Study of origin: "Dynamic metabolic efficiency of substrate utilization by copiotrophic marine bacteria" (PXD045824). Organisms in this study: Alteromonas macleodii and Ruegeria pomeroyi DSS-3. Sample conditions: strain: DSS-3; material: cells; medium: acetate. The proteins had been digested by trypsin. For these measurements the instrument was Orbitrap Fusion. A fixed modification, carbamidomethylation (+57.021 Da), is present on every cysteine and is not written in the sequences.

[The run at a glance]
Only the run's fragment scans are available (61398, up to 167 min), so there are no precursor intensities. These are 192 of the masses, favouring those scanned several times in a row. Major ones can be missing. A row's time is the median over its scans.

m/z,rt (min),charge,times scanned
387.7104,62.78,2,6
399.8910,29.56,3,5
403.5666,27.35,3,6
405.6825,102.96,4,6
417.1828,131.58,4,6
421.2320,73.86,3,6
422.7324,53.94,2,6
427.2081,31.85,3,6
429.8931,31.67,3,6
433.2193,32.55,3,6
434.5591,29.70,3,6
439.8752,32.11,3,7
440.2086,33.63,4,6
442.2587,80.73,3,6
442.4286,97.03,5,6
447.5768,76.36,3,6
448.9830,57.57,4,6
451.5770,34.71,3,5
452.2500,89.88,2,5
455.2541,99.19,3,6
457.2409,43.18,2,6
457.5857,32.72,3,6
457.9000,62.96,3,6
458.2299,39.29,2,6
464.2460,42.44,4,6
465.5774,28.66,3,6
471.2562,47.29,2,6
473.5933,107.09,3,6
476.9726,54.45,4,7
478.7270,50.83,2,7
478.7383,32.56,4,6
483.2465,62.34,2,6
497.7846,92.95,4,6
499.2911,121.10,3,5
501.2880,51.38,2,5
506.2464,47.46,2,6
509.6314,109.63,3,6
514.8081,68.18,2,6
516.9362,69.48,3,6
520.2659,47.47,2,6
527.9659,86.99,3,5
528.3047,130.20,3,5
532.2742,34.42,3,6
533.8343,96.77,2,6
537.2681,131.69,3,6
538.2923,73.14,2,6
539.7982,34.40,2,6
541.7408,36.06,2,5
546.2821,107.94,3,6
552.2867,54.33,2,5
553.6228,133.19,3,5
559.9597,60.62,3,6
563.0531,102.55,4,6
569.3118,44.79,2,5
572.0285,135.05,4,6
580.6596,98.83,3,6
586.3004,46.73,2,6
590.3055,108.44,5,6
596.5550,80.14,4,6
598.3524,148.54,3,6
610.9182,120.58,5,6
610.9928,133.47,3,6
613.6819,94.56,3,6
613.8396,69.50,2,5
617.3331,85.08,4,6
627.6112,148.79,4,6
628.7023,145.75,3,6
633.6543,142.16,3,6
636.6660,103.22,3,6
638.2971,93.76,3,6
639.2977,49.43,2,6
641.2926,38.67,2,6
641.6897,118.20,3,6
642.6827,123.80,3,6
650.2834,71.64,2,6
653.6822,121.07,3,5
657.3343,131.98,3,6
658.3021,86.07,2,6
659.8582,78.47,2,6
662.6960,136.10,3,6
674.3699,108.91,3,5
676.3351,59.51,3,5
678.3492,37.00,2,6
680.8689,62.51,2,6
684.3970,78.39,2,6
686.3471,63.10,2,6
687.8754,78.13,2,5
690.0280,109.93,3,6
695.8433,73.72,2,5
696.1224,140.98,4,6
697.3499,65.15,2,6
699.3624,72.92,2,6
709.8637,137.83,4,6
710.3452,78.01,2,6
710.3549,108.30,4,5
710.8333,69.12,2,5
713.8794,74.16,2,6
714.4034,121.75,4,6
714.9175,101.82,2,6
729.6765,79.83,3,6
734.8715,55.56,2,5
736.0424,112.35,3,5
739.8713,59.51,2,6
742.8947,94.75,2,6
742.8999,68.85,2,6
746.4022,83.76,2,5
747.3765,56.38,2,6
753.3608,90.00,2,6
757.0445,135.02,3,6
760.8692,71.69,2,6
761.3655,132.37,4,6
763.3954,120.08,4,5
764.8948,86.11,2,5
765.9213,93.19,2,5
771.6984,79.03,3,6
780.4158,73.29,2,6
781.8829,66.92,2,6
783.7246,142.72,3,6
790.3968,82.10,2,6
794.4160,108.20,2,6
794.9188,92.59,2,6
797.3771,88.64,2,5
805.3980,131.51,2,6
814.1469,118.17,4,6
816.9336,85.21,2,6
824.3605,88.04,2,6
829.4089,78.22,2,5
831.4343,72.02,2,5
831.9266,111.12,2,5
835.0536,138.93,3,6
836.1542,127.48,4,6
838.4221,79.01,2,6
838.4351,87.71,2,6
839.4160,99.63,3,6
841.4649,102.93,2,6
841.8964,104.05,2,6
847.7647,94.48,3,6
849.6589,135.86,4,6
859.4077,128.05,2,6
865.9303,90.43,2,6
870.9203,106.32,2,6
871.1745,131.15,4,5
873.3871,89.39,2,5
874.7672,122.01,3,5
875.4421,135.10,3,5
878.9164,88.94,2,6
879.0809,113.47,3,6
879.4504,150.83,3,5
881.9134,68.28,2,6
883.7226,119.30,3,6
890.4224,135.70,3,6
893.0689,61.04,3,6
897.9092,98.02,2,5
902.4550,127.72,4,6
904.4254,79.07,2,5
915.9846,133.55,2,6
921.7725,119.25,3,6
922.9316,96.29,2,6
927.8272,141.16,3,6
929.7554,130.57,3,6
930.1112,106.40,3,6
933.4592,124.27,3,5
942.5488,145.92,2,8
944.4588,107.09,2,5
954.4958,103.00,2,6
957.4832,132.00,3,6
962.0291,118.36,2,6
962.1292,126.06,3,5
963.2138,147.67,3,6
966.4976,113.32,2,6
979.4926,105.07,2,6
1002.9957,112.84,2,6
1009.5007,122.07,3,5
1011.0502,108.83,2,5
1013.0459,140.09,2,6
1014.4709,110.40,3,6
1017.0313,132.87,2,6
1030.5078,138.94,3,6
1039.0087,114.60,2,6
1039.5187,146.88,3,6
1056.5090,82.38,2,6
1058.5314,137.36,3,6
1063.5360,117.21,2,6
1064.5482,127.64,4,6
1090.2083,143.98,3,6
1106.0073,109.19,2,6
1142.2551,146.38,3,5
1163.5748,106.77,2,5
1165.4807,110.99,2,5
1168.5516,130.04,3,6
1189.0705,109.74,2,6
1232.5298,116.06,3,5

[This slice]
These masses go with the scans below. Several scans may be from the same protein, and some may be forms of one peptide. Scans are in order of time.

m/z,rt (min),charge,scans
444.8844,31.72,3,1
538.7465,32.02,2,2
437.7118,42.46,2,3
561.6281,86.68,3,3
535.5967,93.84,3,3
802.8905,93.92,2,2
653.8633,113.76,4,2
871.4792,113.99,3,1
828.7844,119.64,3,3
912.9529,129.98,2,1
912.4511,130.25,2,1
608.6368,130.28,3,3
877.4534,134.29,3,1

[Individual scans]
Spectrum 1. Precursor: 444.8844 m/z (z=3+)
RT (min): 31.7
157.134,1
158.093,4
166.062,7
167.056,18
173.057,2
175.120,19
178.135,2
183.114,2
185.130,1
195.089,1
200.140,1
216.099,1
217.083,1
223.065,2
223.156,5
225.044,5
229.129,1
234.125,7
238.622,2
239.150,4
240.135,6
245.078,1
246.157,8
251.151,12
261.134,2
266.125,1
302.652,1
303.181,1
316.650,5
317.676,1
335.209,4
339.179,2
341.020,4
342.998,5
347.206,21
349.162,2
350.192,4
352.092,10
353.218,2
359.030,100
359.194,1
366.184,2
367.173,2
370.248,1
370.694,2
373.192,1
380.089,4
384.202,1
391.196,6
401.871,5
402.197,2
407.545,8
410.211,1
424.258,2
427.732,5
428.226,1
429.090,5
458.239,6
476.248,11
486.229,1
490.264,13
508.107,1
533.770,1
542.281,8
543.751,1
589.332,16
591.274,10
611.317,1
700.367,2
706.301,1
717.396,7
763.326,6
Identified fragments: 347.206: y3, 175.120: y1, 476.248: y4, 591.274: y5, 246.157: y2, 458.239: y4-18, 240.135: b2-17, 763.326: y7, 158.093: y1-17, 239.150: b2-18, 424.258: b4-17, 402.197: y11^3+, 353.218: b3-17, 706.301: y6, 370.248: b3, 229.129: y2-17
Sequence: QKLAEGDDETAR (near certain)
Looks chimeric with: LHGATHQVVTDR [z=3] - 251.151: b2, 391.196: y3, 490.264: y4, 589.332: y5, 717.396: y6

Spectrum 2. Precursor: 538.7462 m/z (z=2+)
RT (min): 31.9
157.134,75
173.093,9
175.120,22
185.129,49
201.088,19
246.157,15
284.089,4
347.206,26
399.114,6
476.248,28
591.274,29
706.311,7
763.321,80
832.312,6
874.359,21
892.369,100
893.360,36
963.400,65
Compared with scan 1, the neutral mass is about 256.15 Da lighter. Shared peaks include that scan's y1, y2, y3, y4, y5 and y7.
Identified fragments: 892.369: y8, 763.321: y7, 157.134: a2, 963.400: y9, 185.129: b2, 591.274: y5, 476.248: y4, 347.206: y3, 175.120: y1, 874.359: y8-18, 201.088: internal AE, 246.157: y2, 173.093: internal TA
Sequence: LAEGDDETAR (near certain)

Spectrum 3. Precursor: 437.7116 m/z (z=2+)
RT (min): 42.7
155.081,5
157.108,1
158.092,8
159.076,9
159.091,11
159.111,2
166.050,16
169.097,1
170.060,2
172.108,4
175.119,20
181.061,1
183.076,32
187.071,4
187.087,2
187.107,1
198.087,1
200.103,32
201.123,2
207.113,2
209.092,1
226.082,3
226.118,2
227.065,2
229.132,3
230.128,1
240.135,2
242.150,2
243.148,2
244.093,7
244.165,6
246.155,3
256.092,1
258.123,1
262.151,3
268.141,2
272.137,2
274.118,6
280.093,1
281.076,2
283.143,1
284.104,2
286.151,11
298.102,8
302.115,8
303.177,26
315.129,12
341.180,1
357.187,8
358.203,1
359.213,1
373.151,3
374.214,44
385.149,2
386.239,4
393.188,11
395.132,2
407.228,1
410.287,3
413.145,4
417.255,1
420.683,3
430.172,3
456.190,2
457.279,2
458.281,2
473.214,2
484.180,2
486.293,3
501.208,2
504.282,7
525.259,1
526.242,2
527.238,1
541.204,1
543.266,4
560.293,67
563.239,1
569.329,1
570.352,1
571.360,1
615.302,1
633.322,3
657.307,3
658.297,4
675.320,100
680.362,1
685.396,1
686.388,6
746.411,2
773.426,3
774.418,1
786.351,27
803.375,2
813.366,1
Identified fragments: 675.320: y6, 560.293: y5, 374.214: y4, 183.076: b2-17, 200.103: b2, 786.351: y7-17, 303.177: y3, 175.119: y1, 315.129: b3, 393.188: y7-18^2+, 159.091: imm(W), 286.151: y3-17, 357.187: y4-17, 302.115: internal DW, 158.092: y1-17, 298.102: b3-17, 244.093: internal QD, 274.118: internal DW-28, 658.297: y6-17, 543.266: y5-17, 172.108: a2, 229.132: y2-17, 373.151: internal DWA, 657.307: y6-18, 246.155: y2, 430.172: internal QDW, 501.208: b4, 803.375: y7, 272.137: y5-17^2+, 473.214: a4, 484.180: b4-17, 258.123: internal WA, 157.108: y1-18, 230.128: internal WA-28
Sequence: AQDWAGAR (near certain)

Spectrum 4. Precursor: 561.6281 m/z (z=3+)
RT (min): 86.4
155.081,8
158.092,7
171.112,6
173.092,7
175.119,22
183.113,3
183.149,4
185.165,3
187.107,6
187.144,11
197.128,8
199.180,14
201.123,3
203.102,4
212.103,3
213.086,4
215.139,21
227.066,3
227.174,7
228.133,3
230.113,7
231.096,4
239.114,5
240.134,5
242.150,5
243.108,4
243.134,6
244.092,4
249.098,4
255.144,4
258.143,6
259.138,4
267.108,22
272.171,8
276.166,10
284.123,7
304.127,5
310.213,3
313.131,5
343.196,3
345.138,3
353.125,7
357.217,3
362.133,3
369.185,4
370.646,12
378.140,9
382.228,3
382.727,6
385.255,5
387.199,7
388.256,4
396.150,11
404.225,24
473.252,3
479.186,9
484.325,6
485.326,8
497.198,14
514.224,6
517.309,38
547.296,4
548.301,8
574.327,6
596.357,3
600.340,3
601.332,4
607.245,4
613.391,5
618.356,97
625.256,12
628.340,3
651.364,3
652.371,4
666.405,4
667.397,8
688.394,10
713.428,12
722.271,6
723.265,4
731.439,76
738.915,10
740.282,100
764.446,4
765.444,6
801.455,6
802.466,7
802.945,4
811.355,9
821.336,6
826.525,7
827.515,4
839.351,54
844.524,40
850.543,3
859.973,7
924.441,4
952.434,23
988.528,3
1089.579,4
Identified fragments: 740.282: b6, 618.356: y5, 731.439: y6, 839.351: b7, 844.524: y7, 517.309: y4, 404.225: y3, 952.434: b8, 267.108: b2, 175.119: y1, 215.139: internal LT, 199.180: internal LL-28, 497.198: b4, 713.428: y6-18, 370.646: b6^2+, 625.256: b5, 187.144: internal LT-28, 396.150: b3, 276.166: y2, 479.186: b4-18, 811.355: a7, 378.140: b3-18, 197.128: internal LT-18, 227.174: internal LL, 387.199: y3-17, 230.113: internal TQ, 158.092: y1-17, 722.271: b6-18, 821.336: b7-18, 304.127: b5-18^2+, 242.150: internal LQ, 239.114: a2, 313.131: b5^2+, 259.138: y2-17, 601.332: y5-17, 244.092: internal QD, 213.086: internal ET-18, 607.245: b5-18, 203.102: internal ET-28, 231.096: internal ET, 924.441: a8, 343.196: internal TLQ, 345.138: internal TQD, 212.103: internal TQ-18, 362.133: b6-17^2+, 357.217: y6-18^2+, 600.340: y5-18
Sequence: HEETQDVLLTLQTR (near certain)

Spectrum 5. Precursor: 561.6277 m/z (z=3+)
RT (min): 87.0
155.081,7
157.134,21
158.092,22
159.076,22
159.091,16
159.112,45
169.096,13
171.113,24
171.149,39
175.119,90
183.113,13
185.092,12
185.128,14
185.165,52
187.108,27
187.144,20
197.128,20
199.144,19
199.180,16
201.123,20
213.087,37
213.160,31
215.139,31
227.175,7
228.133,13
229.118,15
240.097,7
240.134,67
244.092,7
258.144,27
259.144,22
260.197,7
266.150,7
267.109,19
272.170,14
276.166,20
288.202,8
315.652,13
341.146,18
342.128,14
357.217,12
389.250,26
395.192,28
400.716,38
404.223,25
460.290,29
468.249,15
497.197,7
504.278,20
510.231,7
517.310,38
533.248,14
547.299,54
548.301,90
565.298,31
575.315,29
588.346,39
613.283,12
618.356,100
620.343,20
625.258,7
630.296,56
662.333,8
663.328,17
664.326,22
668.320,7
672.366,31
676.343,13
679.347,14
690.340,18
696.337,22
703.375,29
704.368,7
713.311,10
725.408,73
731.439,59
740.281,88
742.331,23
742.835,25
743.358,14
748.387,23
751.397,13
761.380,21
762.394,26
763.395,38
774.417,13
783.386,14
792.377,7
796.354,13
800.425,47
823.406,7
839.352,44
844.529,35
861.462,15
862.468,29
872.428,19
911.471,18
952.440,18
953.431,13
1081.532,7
Same precursor as scan 4. Recurring here: scan 4's b8, y1, y2, y3, y4, y5, y6 and y7.
Identified fragments: 618.356: y5, 175.119: y1, 740.281: b6, 731.439: y6, 839.352: b7, 517.310: y4, 844.529: y7, 404.223: y3, 158.092: y1-17, 259.144: y2-17, 276.166: y2, 267.109: b2, 952.440: b8, 357.217: y6-18^2+, 497.197: b4, 625.258: b5, 704.368: b12^2+, 240.097: b4-18^2+
Sequence: HEETQDVLLTLQTR (near certain)

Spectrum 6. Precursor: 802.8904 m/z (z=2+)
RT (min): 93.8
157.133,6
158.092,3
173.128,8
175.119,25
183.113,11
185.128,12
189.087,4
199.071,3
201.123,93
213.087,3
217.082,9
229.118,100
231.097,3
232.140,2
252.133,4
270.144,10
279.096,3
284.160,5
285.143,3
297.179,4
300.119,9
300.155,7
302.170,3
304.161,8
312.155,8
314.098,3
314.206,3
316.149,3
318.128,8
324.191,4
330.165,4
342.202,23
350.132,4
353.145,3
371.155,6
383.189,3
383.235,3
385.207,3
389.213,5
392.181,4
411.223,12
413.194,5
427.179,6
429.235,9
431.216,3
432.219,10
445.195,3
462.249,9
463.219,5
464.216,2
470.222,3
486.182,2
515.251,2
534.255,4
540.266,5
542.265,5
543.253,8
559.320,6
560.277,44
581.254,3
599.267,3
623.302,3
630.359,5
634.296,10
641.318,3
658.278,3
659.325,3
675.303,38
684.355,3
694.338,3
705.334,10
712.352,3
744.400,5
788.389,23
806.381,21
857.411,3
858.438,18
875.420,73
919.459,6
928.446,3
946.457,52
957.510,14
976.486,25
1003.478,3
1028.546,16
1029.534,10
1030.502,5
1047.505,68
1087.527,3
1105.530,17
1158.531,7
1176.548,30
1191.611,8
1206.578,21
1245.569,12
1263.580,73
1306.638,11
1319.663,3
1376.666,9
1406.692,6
Identified fragments: 229.118: b2, 201.123: a2, 1263.580: y11, 875.420: y7, 1047.505: y9, 946.457: y8, 560.277: y4, 675.303: y5, 1176.548: y10, 175.119: y1, 342.202: b3, 788.389: y6, 1245.569: y11-18, 411.223: b4-18, 432.219: y3, 217.082: internal SE, 1376.666: y12, 300.119: internal SET-18, 429.235: b4, 304.161: y2, 543.253: y4-17, 318.128: internal SET, 312.155: internal LSE-18, 1158.531: y10-18, 540.266: b5-18, 542.265: y4-18, 330.165: internal LSE, 189.087: internal SE-28, 324.191: b3-18, 641.318: b6-18, 231.097: internal ET, 213.087: internal ET-18, 431.216: internal LSET, 314.206: a3, 857.411: y7-18, 658.278: y5-17, 928.446: y8-18, 158.092: y1-17, 316.149: internal SLD, 199.071: internal SE-18, 712.352: b7-18, 659.325: b6, 515.251: y9-18^2+
Sequence: DLLSETASLDQQER (toss-up); or DLLSETASIDQQER (toss-up)

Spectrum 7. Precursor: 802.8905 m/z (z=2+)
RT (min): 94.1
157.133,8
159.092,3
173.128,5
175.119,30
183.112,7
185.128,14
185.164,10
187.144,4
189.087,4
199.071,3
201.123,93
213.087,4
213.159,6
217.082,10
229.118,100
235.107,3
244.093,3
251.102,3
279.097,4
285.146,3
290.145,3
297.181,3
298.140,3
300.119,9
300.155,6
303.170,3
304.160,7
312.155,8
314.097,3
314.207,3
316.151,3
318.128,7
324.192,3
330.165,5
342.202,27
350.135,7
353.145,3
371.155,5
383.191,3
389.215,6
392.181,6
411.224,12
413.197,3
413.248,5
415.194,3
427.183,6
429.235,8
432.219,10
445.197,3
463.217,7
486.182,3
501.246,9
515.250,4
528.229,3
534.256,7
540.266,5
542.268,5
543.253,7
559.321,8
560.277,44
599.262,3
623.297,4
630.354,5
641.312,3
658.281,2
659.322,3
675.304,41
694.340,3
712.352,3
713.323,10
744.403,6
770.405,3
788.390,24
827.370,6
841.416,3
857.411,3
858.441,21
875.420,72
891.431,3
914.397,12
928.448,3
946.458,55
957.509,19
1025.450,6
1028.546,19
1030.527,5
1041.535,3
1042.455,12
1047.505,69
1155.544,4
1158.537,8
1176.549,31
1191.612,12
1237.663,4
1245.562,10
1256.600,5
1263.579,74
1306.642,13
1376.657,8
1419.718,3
Identified fragments: 229.118: b2, 201.123: a2, 1263.579: y11, 875.420: y7, 1047.505: y9, 946.458: y8, 560.277: y4, 675.304: y5, 1176.549: y10, 175.119: y1, 342.202: b3, 788.390: y6, 411.224: b4-18, 432.219: y3, 1245.562: y11-18, 217.082: internal SE, 300.119: internal SET-18, 1376.657: y12, 312.155: internal LSE-18, 429.235: b4, 1158.537: y10-18, 318.128: internal SET, 304.160: y2, 543.253: y4-17, 330.165: internal LSE, 542.268: y4-18, 540.266: b5-18, 1155.544: b11-18, 515.250: y9-18^2+, 189.087: internal SE-28, 641.312: b6-18, 199.071: internal SE-18, 316.151: internal SLD, 314.207: a3, 857.411: y7-18, 324.192: b3-18, 244.093: internal DQ, 712.352: b7-18, 298.140: internal SLD-18, 659.322: b6, 928.448: y8-18, 415.194: y3-17, 658.281: y5-17
Sequence: DLLSETASLDQQER (toss-up); or DLLSETASIDQQER (toss-up)

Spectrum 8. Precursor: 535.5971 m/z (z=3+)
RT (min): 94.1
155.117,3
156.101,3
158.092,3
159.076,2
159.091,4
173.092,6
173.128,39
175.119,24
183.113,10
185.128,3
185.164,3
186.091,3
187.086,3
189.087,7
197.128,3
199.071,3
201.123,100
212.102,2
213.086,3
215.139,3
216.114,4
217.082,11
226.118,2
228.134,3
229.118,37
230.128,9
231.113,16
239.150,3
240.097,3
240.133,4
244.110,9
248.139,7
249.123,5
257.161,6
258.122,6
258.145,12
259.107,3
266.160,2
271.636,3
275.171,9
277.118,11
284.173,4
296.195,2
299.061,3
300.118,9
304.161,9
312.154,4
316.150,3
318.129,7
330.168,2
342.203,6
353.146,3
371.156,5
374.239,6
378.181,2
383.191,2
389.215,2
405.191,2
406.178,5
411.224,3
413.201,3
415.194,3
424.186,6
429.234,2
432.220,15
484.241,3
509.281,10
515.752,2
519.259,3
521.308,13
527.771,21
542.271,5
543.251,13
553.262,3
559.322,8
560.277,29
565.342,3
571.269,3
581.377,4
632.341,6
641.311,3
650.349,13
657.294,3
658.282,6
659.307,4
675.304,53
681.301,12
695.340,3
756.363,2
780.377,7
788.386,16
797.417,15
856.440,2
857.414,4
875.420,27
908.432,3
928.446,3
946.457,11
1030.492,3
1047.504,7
Identified fragments: 201.123: a2, 675.304: y5, 229.118: b2, 560.277: y4, 875.420: y7, 175.119: y1, 788.386: y6, 432.220: y3, 543.251: y4-17, 946.457: y8, 217.082: internal SE, 300.118: internal SET-18, 304.161: y2, 1047.504: y9, 318.129: internal SET, 189.087: internal SE-28, 173.092: internal TA, 342.203: b3, 658.282: y5-17, 542.271: y4-18, 312.154: internal LSE-18, 857.414: y7-18, 199.071: internal SE-18, 415.194: y3-17, 657.294: y5-18, 641.311: b6-18, 928.446: y8-18, 271.636: y4-18^2+, 158.092: y1-17, 411.224: b4-18, 316.150: internal SLD, 159.076: internal AS, 330.168: internal LSE, 429.234: b4
Sequence: DLLSETASLDQQER (toss-up); or DLLSETASIDQQER (toss-up)

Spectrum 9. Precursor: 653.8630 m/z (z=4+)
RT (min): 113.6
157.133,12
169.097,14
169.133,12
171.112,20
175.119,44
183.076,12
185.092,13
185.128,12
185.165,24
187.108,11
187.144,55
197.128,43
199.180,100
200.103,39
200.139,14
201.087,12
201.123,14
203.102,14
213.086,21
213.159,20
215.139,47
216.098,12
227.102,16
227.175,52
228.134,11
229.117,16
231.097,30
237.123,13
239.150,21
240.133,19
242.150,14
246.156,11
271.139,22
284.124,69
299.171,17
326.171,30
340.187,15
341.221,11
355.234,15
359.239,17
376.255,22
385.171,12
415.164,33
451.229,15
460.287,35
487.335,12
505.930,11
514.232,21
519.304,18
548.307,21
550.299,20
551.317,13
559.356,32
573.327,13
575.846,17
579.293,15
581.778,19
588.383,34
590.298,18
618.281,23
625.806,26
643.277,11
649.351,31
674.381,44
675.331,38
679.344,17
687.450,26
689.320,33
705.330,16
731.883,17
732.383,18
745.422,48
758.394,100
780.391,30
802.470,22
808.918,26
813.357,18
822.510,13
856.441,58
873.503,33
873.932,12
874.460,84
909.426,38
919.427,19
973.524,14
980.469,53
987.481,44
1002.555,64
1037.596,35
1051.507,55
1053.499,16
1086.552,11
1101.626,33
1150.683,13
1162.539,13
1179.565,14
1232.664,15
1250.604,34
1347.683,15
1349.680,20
Identified fragments: 199.180: a2, 1051.507: y10, 980.469: y9, 227.175: b2, 675.331: y13^2+, 909.426: y8, 1037.596: b9, 1250.604: y12, 649.351: y6, 780.391: y7, 625.806: y12^2+, 376.255: y3, 271.139: internal AQA, 548.307: y5, 1349.680: y13, 581.778: y11-17^2+, 519.304: b9^2+, 732.383: y14^2+ isotope, 731.883: y14^2+, 575.846: b10^2+, 299.171: internal VAQ, 340.187: internal PEL, 355.234: b3, 1179.565: y11, 1162.539: y11-17, 1150.683: b10, 822.510: b7, 341.221: internal NLL
Sequence: LLQKPELTNLLVAQAAEMTGDTKK (near certain)

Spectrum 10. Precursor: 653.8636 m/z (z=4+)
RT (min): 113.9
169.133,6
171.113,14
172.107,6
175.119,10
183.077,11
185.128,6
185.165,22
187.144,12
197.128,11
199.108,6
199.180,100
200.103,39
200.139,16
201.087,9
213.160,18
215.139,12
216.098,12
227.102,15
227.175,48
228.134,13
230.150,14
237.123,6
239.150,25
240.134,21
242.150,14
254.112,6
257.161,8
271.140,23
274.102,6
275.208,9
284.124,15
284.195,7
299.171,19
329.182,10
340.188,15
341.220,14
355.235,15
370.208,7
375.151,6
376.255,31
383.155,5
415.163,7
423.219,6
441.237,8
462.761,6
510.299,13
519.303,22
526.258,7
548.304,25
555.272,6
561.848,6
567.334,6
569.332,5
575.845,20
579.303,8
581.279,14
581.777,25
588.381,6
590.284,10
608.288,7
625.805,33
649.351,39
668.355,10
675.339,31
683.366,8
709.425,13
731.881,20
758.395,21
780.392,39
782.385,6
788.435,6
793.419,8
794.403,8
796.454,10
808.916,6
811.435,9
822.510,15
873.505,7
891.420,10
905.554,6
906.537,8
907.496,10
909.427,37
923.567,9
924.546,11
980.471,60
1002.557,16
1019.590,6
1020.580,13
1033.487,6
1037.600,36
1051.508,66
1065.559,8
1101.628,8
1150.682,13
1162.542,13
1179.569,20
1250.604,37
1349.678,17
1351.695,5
Same precursor as scan 9 and at about the same time. The peaks in common include that scan's y9, y10, y11, y12, y12^2+, y13, y13^2+ and y14^2+.
Identified fragments: 199.180: a2, 1051.508: y10, 980.471: y9, 227.175: b2, 780.392: y7, 200.103: internal AQ, 649.351: y6, 1250.604: y12, 909.427: y8, 1037.600: b9, 625.805: y12^2+, 675.339: y13^2+, 376.255: y3, 581.777: y11-17^2+, 548.304: y5, 271.140: internal AQA, 185.165: internal LV-28, 519.303: b9^2+, 731.881: y14^2+, 575.845: b10^2+, 1179.569: y11, 299.171: internal VAQ, 213.160: internal LV, 1349.678: y13, 200.139: internal NL-28, 822.510: b7, 340.188: internal PEL, 355.235: b3, 227.102: internal PE, 242.150: internal LQ, 230.150: internal TK, 171.113: internal VA, 341.220: internal NLL, 581.279: y11-18^2+, 709.425: b6, 510.299: b9-18^2+, 1150.682: b10, 1020.580: b9-17, 1162.542: y11-17, 228.134: internal NL, 215.139: internal LT, 216.098: internal TN, 187.144: internal LT-28, 197.128: internal LT-18, 183.077: internal AE-18, 590.284: y11^2+, 891.420: y8-18, 329.182: internal LTN, 201.087: internal AE, 275.208: y2, 441.237: internal PELT, 906.537: b8-17, 1065.559: y20^2+, 257.161: internal QK, 284.195: internal LVA, 526.258: y10^2+, 370.208: internal VAQA, 199.108: internal PE-28, 567.334: b10-17^2+, 172.107: internal AQ-28, 375.151: internal TGDT, 274.102: internal TGD, 1019.590: b9-18, 905.554: b8-18
Sequence: LLQKPELTNLLVAQAAEMTGDTKK (near certain)

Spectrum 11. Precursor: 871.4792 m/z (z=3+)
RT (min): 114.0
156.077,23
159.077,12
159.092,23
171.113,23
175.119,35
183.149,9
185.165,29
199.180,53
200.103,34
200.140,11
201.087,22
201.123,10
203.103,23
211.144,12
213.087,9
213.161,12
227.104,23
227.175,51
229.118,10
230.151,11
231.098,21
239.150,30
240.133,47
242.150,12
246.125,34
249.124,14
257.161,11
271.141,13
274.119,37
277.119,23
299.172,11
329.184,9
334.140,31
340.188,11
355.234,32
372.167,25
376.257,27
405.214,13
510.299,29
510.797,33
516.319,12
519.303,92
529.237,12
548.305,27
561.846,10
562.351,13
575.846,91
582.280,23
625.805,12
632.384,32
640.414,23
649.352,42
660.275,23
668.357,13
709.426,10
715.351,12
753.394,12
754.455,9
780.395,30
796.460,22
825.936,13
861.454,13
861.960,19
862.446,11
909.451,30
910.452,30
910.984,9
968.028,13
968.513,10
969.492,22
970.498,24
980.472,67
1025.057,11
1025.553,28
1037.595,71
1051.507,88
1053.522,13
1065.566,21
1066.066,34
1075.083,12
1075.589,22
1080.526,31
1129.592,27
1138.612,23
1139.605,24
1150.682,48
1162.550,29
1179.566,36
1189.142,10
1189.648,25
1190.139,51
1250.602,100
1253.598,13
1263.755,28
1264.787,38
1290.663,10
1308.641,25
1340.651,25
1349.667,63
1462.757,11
Same neutral mass as scan 9, at another charge and at about the same time. Recurring here: that scan's y6, y7, y9, y10, y11, y12, y12^2+ and y13.
Identified fragments: 1250.602: y12, 519.303: b9^2+, 575.846: b10^2+, 1051.507: y10, 1037.595: b9, 980.472: y9, 1349.667: y13, 199.180: a2, 227.175: b2, 1150.682: b10, 649.352: y6, 1179.566: y11, 200.103: internal AQ, 1066.066: y20^2+ isotope, 510.797: b9-17^2+, 355.234: b3, 632.384: b11^2+, 780.395: y7, 185.165: internal LV-28, 510.299: b9-18^2+, 1162.550: y11-17, 1263.755: b11, 376.257: y3, 1129.592: y21^2+, 548.305: y5, 171.113: internal VA, 227.104: internal PE, 201.087: internal AE, 1065.566: y20^2+, 271.141: internal AQA, 668.357: internal PELTNL, 242.150: internal LQ, 213.161: internal LV, 625.805: y12^2+, 159.077: internal TG, 1462.757: y14, 257.161: internal QK, 230.151: internal TK, 340.188: internal PEL, 299.172: internal VAQ, 709.426: b6, 329.184: internal LTN
Sequence: LLQKPELTNLLVAQAAEMTGDTKK (near certain)

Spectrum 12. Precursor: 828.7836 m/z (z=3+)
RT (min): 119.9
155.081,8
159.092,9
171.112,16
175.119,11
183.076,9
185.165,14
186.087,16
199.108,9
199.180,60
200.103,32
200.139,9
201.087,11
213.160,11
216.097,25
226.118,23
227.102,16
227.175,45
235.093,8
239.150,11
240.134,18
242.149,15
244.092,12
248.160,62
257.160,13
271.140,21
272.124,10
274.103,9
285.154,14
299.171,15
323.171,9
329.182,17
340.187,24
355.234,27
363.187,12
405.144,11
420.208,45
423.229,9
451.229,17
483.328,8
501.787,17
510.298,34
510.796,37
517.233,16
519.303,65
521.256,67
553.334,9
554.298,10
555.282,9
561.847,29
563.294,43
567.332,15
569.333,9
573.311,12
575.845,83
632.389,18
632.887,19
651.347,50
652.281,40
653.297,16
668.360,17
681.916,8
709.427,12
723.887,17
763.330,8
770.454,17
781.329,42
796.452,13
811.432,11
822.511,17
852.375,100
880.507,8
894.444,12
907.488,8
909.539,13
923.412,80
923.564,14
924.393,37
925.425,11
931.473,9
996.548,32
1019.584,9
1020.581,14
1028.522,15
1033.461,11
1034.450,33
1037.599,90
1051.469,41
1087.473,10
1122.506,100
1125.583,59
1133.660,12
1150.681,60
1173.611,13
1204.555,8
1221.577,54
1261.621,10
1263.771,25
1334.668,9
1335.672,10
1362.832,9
Against scan 11, the neutral mass is about 128.09 Da lighter. Recurring here: scan 11's b3, b6, b9, b9^2+, b10, b10^2+, b11 and b11^2+. Shifted by that mass: scan 11's y5 to 420.208 (y4 here), y6 to 521.256 (y5 here), y9 to 852.375 (y8 here), y10 to 923.412 (y9 here), y11 to 1051.469 (y10 here).
Identified fragments: 1122.506: y11, 852.375: y8, 1037.599: b9, 575.845: b10^2+, 923.412: y9, 521.256: y5, 519.303: b9^2+, 248.160: y2, 1150.681: b10, 199.180: a2, 1221.577: y12, 227.175: b2, 420.208: y4, 1051.469: y10, 510.796: b9-18^2+ isotope, 510.298: b9-18^2+, 1034.450: y10-17, 200.103: internal AQ, 355.234: b3, 216.097: internal TN, 1263.771: b11, 340.187: internal PEL, 271.140: internal AQA, 632.887: b11^2+ isotope, 632.389: b11^2+, 668.360: internal PELTNL, 329.182: internal LTN, 822.511: b7, 517.233: y10-18^2+, 171.112: internal VA, 227.102: internal PE, 299.171: internal VAQ, 242.149: internal LQ, 567.332: b10-17^2+, 185.165: internal LV-28, 257.160: internal QK, 709.427: b6, 363.187: y3, 1133.660: b10-17, 1033.461: y10-18, 201.087: internal AE, 213.160: internal LV, 405.144: internal MTGD, 1335.672: y13 isotope, 272.124: internal AAE, 183.076: internal AE-18, 199.108: internal PE-28, 1334.668: y13, 1362.832: b12, 1019.584: b9-18, 274.103: internal TGD, 681.916: b12^2+, 763.330: y7-18, 483.328: b4, 1204.555: y12-17
Sequence: LLQKPELTNLLVAQAAEMTGDTK (near certain)

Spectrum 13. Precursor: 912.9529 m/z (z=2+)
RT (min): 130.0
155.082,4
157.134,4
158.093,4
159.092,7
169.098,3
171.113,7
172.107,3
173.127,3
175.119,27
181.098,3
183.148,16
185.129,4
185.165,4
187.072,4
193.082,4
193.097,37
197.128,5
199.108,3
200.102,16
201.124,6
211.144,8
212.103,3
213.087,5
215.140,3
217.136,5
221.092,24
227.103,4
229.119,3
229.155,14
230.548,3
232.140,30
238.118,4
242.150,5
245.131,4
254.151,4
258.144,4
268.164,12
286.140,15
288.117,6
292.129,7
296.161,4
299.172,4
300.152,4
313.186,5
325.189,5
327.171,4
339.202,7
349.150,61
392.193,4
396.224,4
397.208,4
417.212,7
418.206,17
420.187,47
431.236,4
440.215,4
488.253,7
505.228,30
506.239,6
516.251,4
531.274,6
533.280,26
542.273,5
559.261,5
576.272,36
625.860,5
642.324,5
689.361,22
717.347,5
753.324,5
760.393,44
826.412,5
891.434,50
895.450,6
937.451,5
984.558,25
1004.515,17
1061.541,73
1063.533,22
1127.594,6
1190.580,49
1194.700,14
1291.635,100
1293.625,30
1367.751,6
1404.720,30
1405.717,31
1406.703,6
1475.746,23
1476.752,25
Identified fragments: 1291.635: y13, 1061.541: y11, 349.150: b3, 891.434: y9, 1190.580: y12, 420.187: b4, 760.393: y8, 193.097: a2, 576.272: y6, 1405.717: y14 isotope, 232.140: y2, 1404.720: y14, 175.119: y1, 1476.752: y15 isotope, 221.092: b2, 1475.746: y15, 689.361: y7, 418.206: y4, 1004.515: y10, 200.102: internal QA, 292.129: internal YQ, 171.113: internal GL, 1406.703: b14, 288.117: internal TEG, 531.274: y11^2+, 313.186: internal QAL, 197.128: internal LT-18, 217.136: internal LM-28, 158.093: y1-17, 185.129: internal AL, 516.251: b5-17, 157.134: internal AL-28, 245.131: internal LM, 392.193: a4, 187.072: internal EG, 215.140: internal LT, 172.107: internal QA-28
Sequence: GYQALTEGLMALASGEGR isolated at M+1 (near certain)

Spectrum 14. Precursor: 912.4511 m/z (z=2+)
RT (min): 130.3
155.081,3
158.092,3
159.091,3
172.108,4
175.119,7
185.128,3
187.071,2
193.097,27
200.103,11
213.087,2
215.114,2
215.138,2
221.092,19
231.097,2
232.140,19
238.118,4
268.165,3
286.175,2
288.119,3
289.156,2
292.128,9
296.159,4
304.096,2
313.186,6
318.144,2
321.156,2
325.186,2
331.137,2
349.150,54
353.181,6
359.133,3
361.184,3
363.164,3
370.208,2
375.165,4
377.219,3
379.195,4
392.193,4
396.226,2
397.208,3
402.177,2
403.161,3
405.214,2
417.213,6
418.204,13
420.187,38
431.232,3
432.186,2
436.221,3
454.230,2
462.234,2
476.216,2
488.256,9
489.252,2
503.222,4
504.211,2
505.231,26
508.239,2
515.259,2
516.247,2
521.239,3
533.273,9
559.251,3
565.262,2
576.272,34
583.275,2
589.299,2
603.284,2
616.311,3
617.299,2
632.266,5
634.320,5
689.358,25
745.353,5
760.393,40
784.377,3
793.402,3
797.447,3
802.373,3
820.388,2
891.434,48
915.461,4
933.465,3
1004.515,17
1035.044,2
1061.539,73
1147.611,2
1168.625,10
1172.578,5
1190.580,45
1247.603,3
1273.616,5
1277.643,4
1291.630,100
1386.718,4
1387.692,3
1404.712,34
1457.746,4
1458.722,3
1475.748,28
Identified fragments: 1291.630: y13, 1061.539: y11, 349.150: b3, 891.434: y9, 1190.580: y12, 760.393: y8, 420.187: b4, 1404.712: y14, 576.272: y6, 1475.748: y15, 193.097: a2, 505.231: y5, 689.358: y7, 232.140: y2, 221.092: b2, 1004.515: y10, 418.204: y4, 200.103: internal QA, 292.128: internal YQ, 533.273: b5, 175.119: y1, 313.186: internal QAL, 745.353: b7-18, 1273.616: y13-18, 1172.578: y12-18, 634.320: b6, 172.108: internal QA-28, 392.193: a4, 915.461: b9-18, 1457.746: y15-18, 802.373: b8-18, 185.128: internal AL, 288.119: internal TEG, 933.465: b9, 1458.722: y15-17, 158.092: y1-17, 793.402: y16-18^2+, 403.161: b4-17, 361.184: y3, 268.165: internal ALT-18, 616.311: b6-18, 1387.692: y14-17, 363.164: internal YQA, 559.251: y6-17, 321.156: a3, 215.114: y2-17, 820.388: b8, 402.177: b4-18, 187.071: internal EG, 515.259: b5-18, 215.138: internal LT, 231.097: internal TE, 331.137: b3-18, 286.175: internal ALT, 213.087: internal TE-18, 516.247: b5-17
Sequence: GYQALTEGLMALASGEGR (near certain)

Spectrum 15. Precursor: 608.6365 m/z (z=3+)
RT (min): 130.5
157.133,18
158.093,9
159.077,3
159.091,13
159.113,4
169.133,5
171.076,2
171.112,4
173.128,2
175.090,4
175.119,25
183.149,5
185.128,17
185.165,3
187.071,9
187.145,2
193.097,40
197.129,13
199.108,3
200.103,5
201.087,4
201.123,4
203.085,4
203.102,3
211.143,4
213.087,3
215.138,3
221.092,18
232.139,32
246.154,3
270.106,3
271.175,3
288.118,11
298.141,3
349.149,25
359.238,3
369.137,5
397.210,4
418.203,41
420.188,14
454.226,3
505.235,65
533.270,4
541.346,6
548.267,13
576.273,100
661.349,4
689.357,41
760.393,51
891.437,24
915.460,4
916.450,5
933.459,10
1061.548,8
Same neutral mass as scan 14, in a different charge state and at about the same time. Recurring here: that scan's y2, y4, y5, y6, y7, y8, y9 and y11.
Identified fragments: 576.273: y6, 505.235: y5, 760.393: y8, 689.357: y7, 418.203: y4, 193.097: a2, 232.139: y2, 175.119: y1, 349.149: b3, 891.437: y9, 157.133: internal AL-28, 221.092: b2, 185.128: internal AL, 420.188: b4, 197.129: internal LT-18, 288.118: internal TEG, 933.459: b9, 158.093: y1-17, 187.071: internal EG, 1061.548: y11, 916.450: b9-17, 200.103: internal QA, 915.460: b9-18, 171.112: internal GL, 203.085: b2-18, 533.270: b5, 215.138: internal LT, 270.106: internal TEG-18, 159.077: internal AS, 187.145: internal LT-28
Sequence: GYQALTEGLMALASGEGR (near certain)

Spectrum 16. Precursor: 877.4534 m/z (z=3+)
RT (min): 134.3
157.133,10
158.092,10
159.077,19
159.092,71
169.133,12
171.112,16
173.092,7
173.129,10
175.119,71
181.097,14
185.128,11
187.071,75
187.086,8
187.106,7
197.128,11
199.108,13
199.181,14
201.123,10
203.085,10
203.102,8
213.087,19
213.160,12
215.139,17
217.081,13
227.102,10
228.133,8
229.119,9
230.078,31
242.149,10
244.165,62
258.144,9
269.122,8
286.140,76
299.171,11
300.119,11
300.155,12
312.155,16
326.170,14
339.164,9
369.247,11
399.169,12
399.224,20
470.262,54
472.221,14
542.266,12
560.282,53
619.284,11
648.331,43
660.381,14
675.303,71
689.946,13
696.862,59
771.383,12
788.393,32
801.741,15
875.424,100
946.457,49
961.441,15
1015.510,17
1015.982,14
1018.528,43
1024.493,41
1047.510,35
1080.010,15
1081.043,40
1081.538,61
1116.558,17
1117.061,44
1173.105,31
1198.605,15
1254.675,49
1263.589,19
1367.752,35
Identified fragments: 875.424: y7, 286.140: b3, 187.071: b2, 175.119: y1, 675.303: y5, 1081.538: y19^2+ isotope, 470.262: b5, 560.282: y4, 946.457: y8, 1254.675: b12, 1024.493: y18^2+, 1081.043: y19^2+, 1047.510: y9, 1367.752: b13, 788.393: y6, 1173.105: y21^2+, 399.224: b4, 159.077: a2, 1263.589: y11, 1116.558: y20^2+, 171.112: internal AV, 1015.982: y18-17^2+, 217.081: internal SE, 213.160: internal VL, 542.266: y4-18, 185.128: internal LA, 158.092: y1-17, 157.133: internal LA-28, 173.129: internal LS-28, 201.123: internal LS, 229.119: internal DL, 258.144: a3, 173.092: internal TA
Sequence: DAVLALSEARDLLSETASLDQQER (toss-up); or DAVLALSEARDLLSETASIDQQER (toss-up)

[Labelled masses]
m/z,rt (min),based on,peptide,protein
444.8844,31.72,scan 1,QKLAEGDDETAR,HemY domain protein (Q5LLS0)
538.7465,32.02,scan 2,LAEGDDETAR,HemY domain protein (Q5LLS0)
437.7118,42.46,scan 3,AQDWAGAR,HemY domain protein (Q5LLS0)
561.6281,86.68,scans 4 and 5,HEETQDVLLTLQTR,HemY domain protein (Q5LLS0)
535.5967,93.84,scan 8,DLLSETASLDQQER (I or L uncertain),HemY domain protein (Q5LLS0)
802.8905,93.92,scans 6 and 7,DLLSETASLDQQER (I or L uncertain),HemY domain protein (Q5LLS0)
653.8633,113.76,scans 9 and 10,LLQKPELTNLLVAQAAEMTGDTKK,HemY domain protein (Q5LLS0)
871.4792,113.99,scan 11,LLQKPELTNLLVAQAAEMTGDTKK,HemY domain protein (Q5LLS0)
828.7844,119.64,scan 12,LLQKPELTNLLVAQAAEMTGDTK,HemY domain protein (Q5LLS0)
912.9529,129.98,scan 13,GYQALTEGLMALASGEGR isolated at M+1,HemY domain protein (Q5LLS0)
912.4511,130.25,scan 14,GYQALTEGLMALASGEGR,HemY domain protein (Q5LLS0)
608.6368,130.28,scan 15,GYQALTEGLMALASGEGR,HemY domain protein (Q5LLS0)
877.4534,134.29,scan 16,DAVLALSEARDLLSETASLDQQER (I or L uncertain),HemY domain protein (Q5LLS0)

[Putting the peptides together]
- Scans 1, 2, 3, 4, 5, 6, 7, 8, 9, 10, 11, 12, 13, 14, 15 and 16: 9 peptides of HemY domain protein (SPO3851, Q5LLS0). These scans cover residues 91-108, 120-143, 168-179, 192-213 and 234-257 of its 493 residues.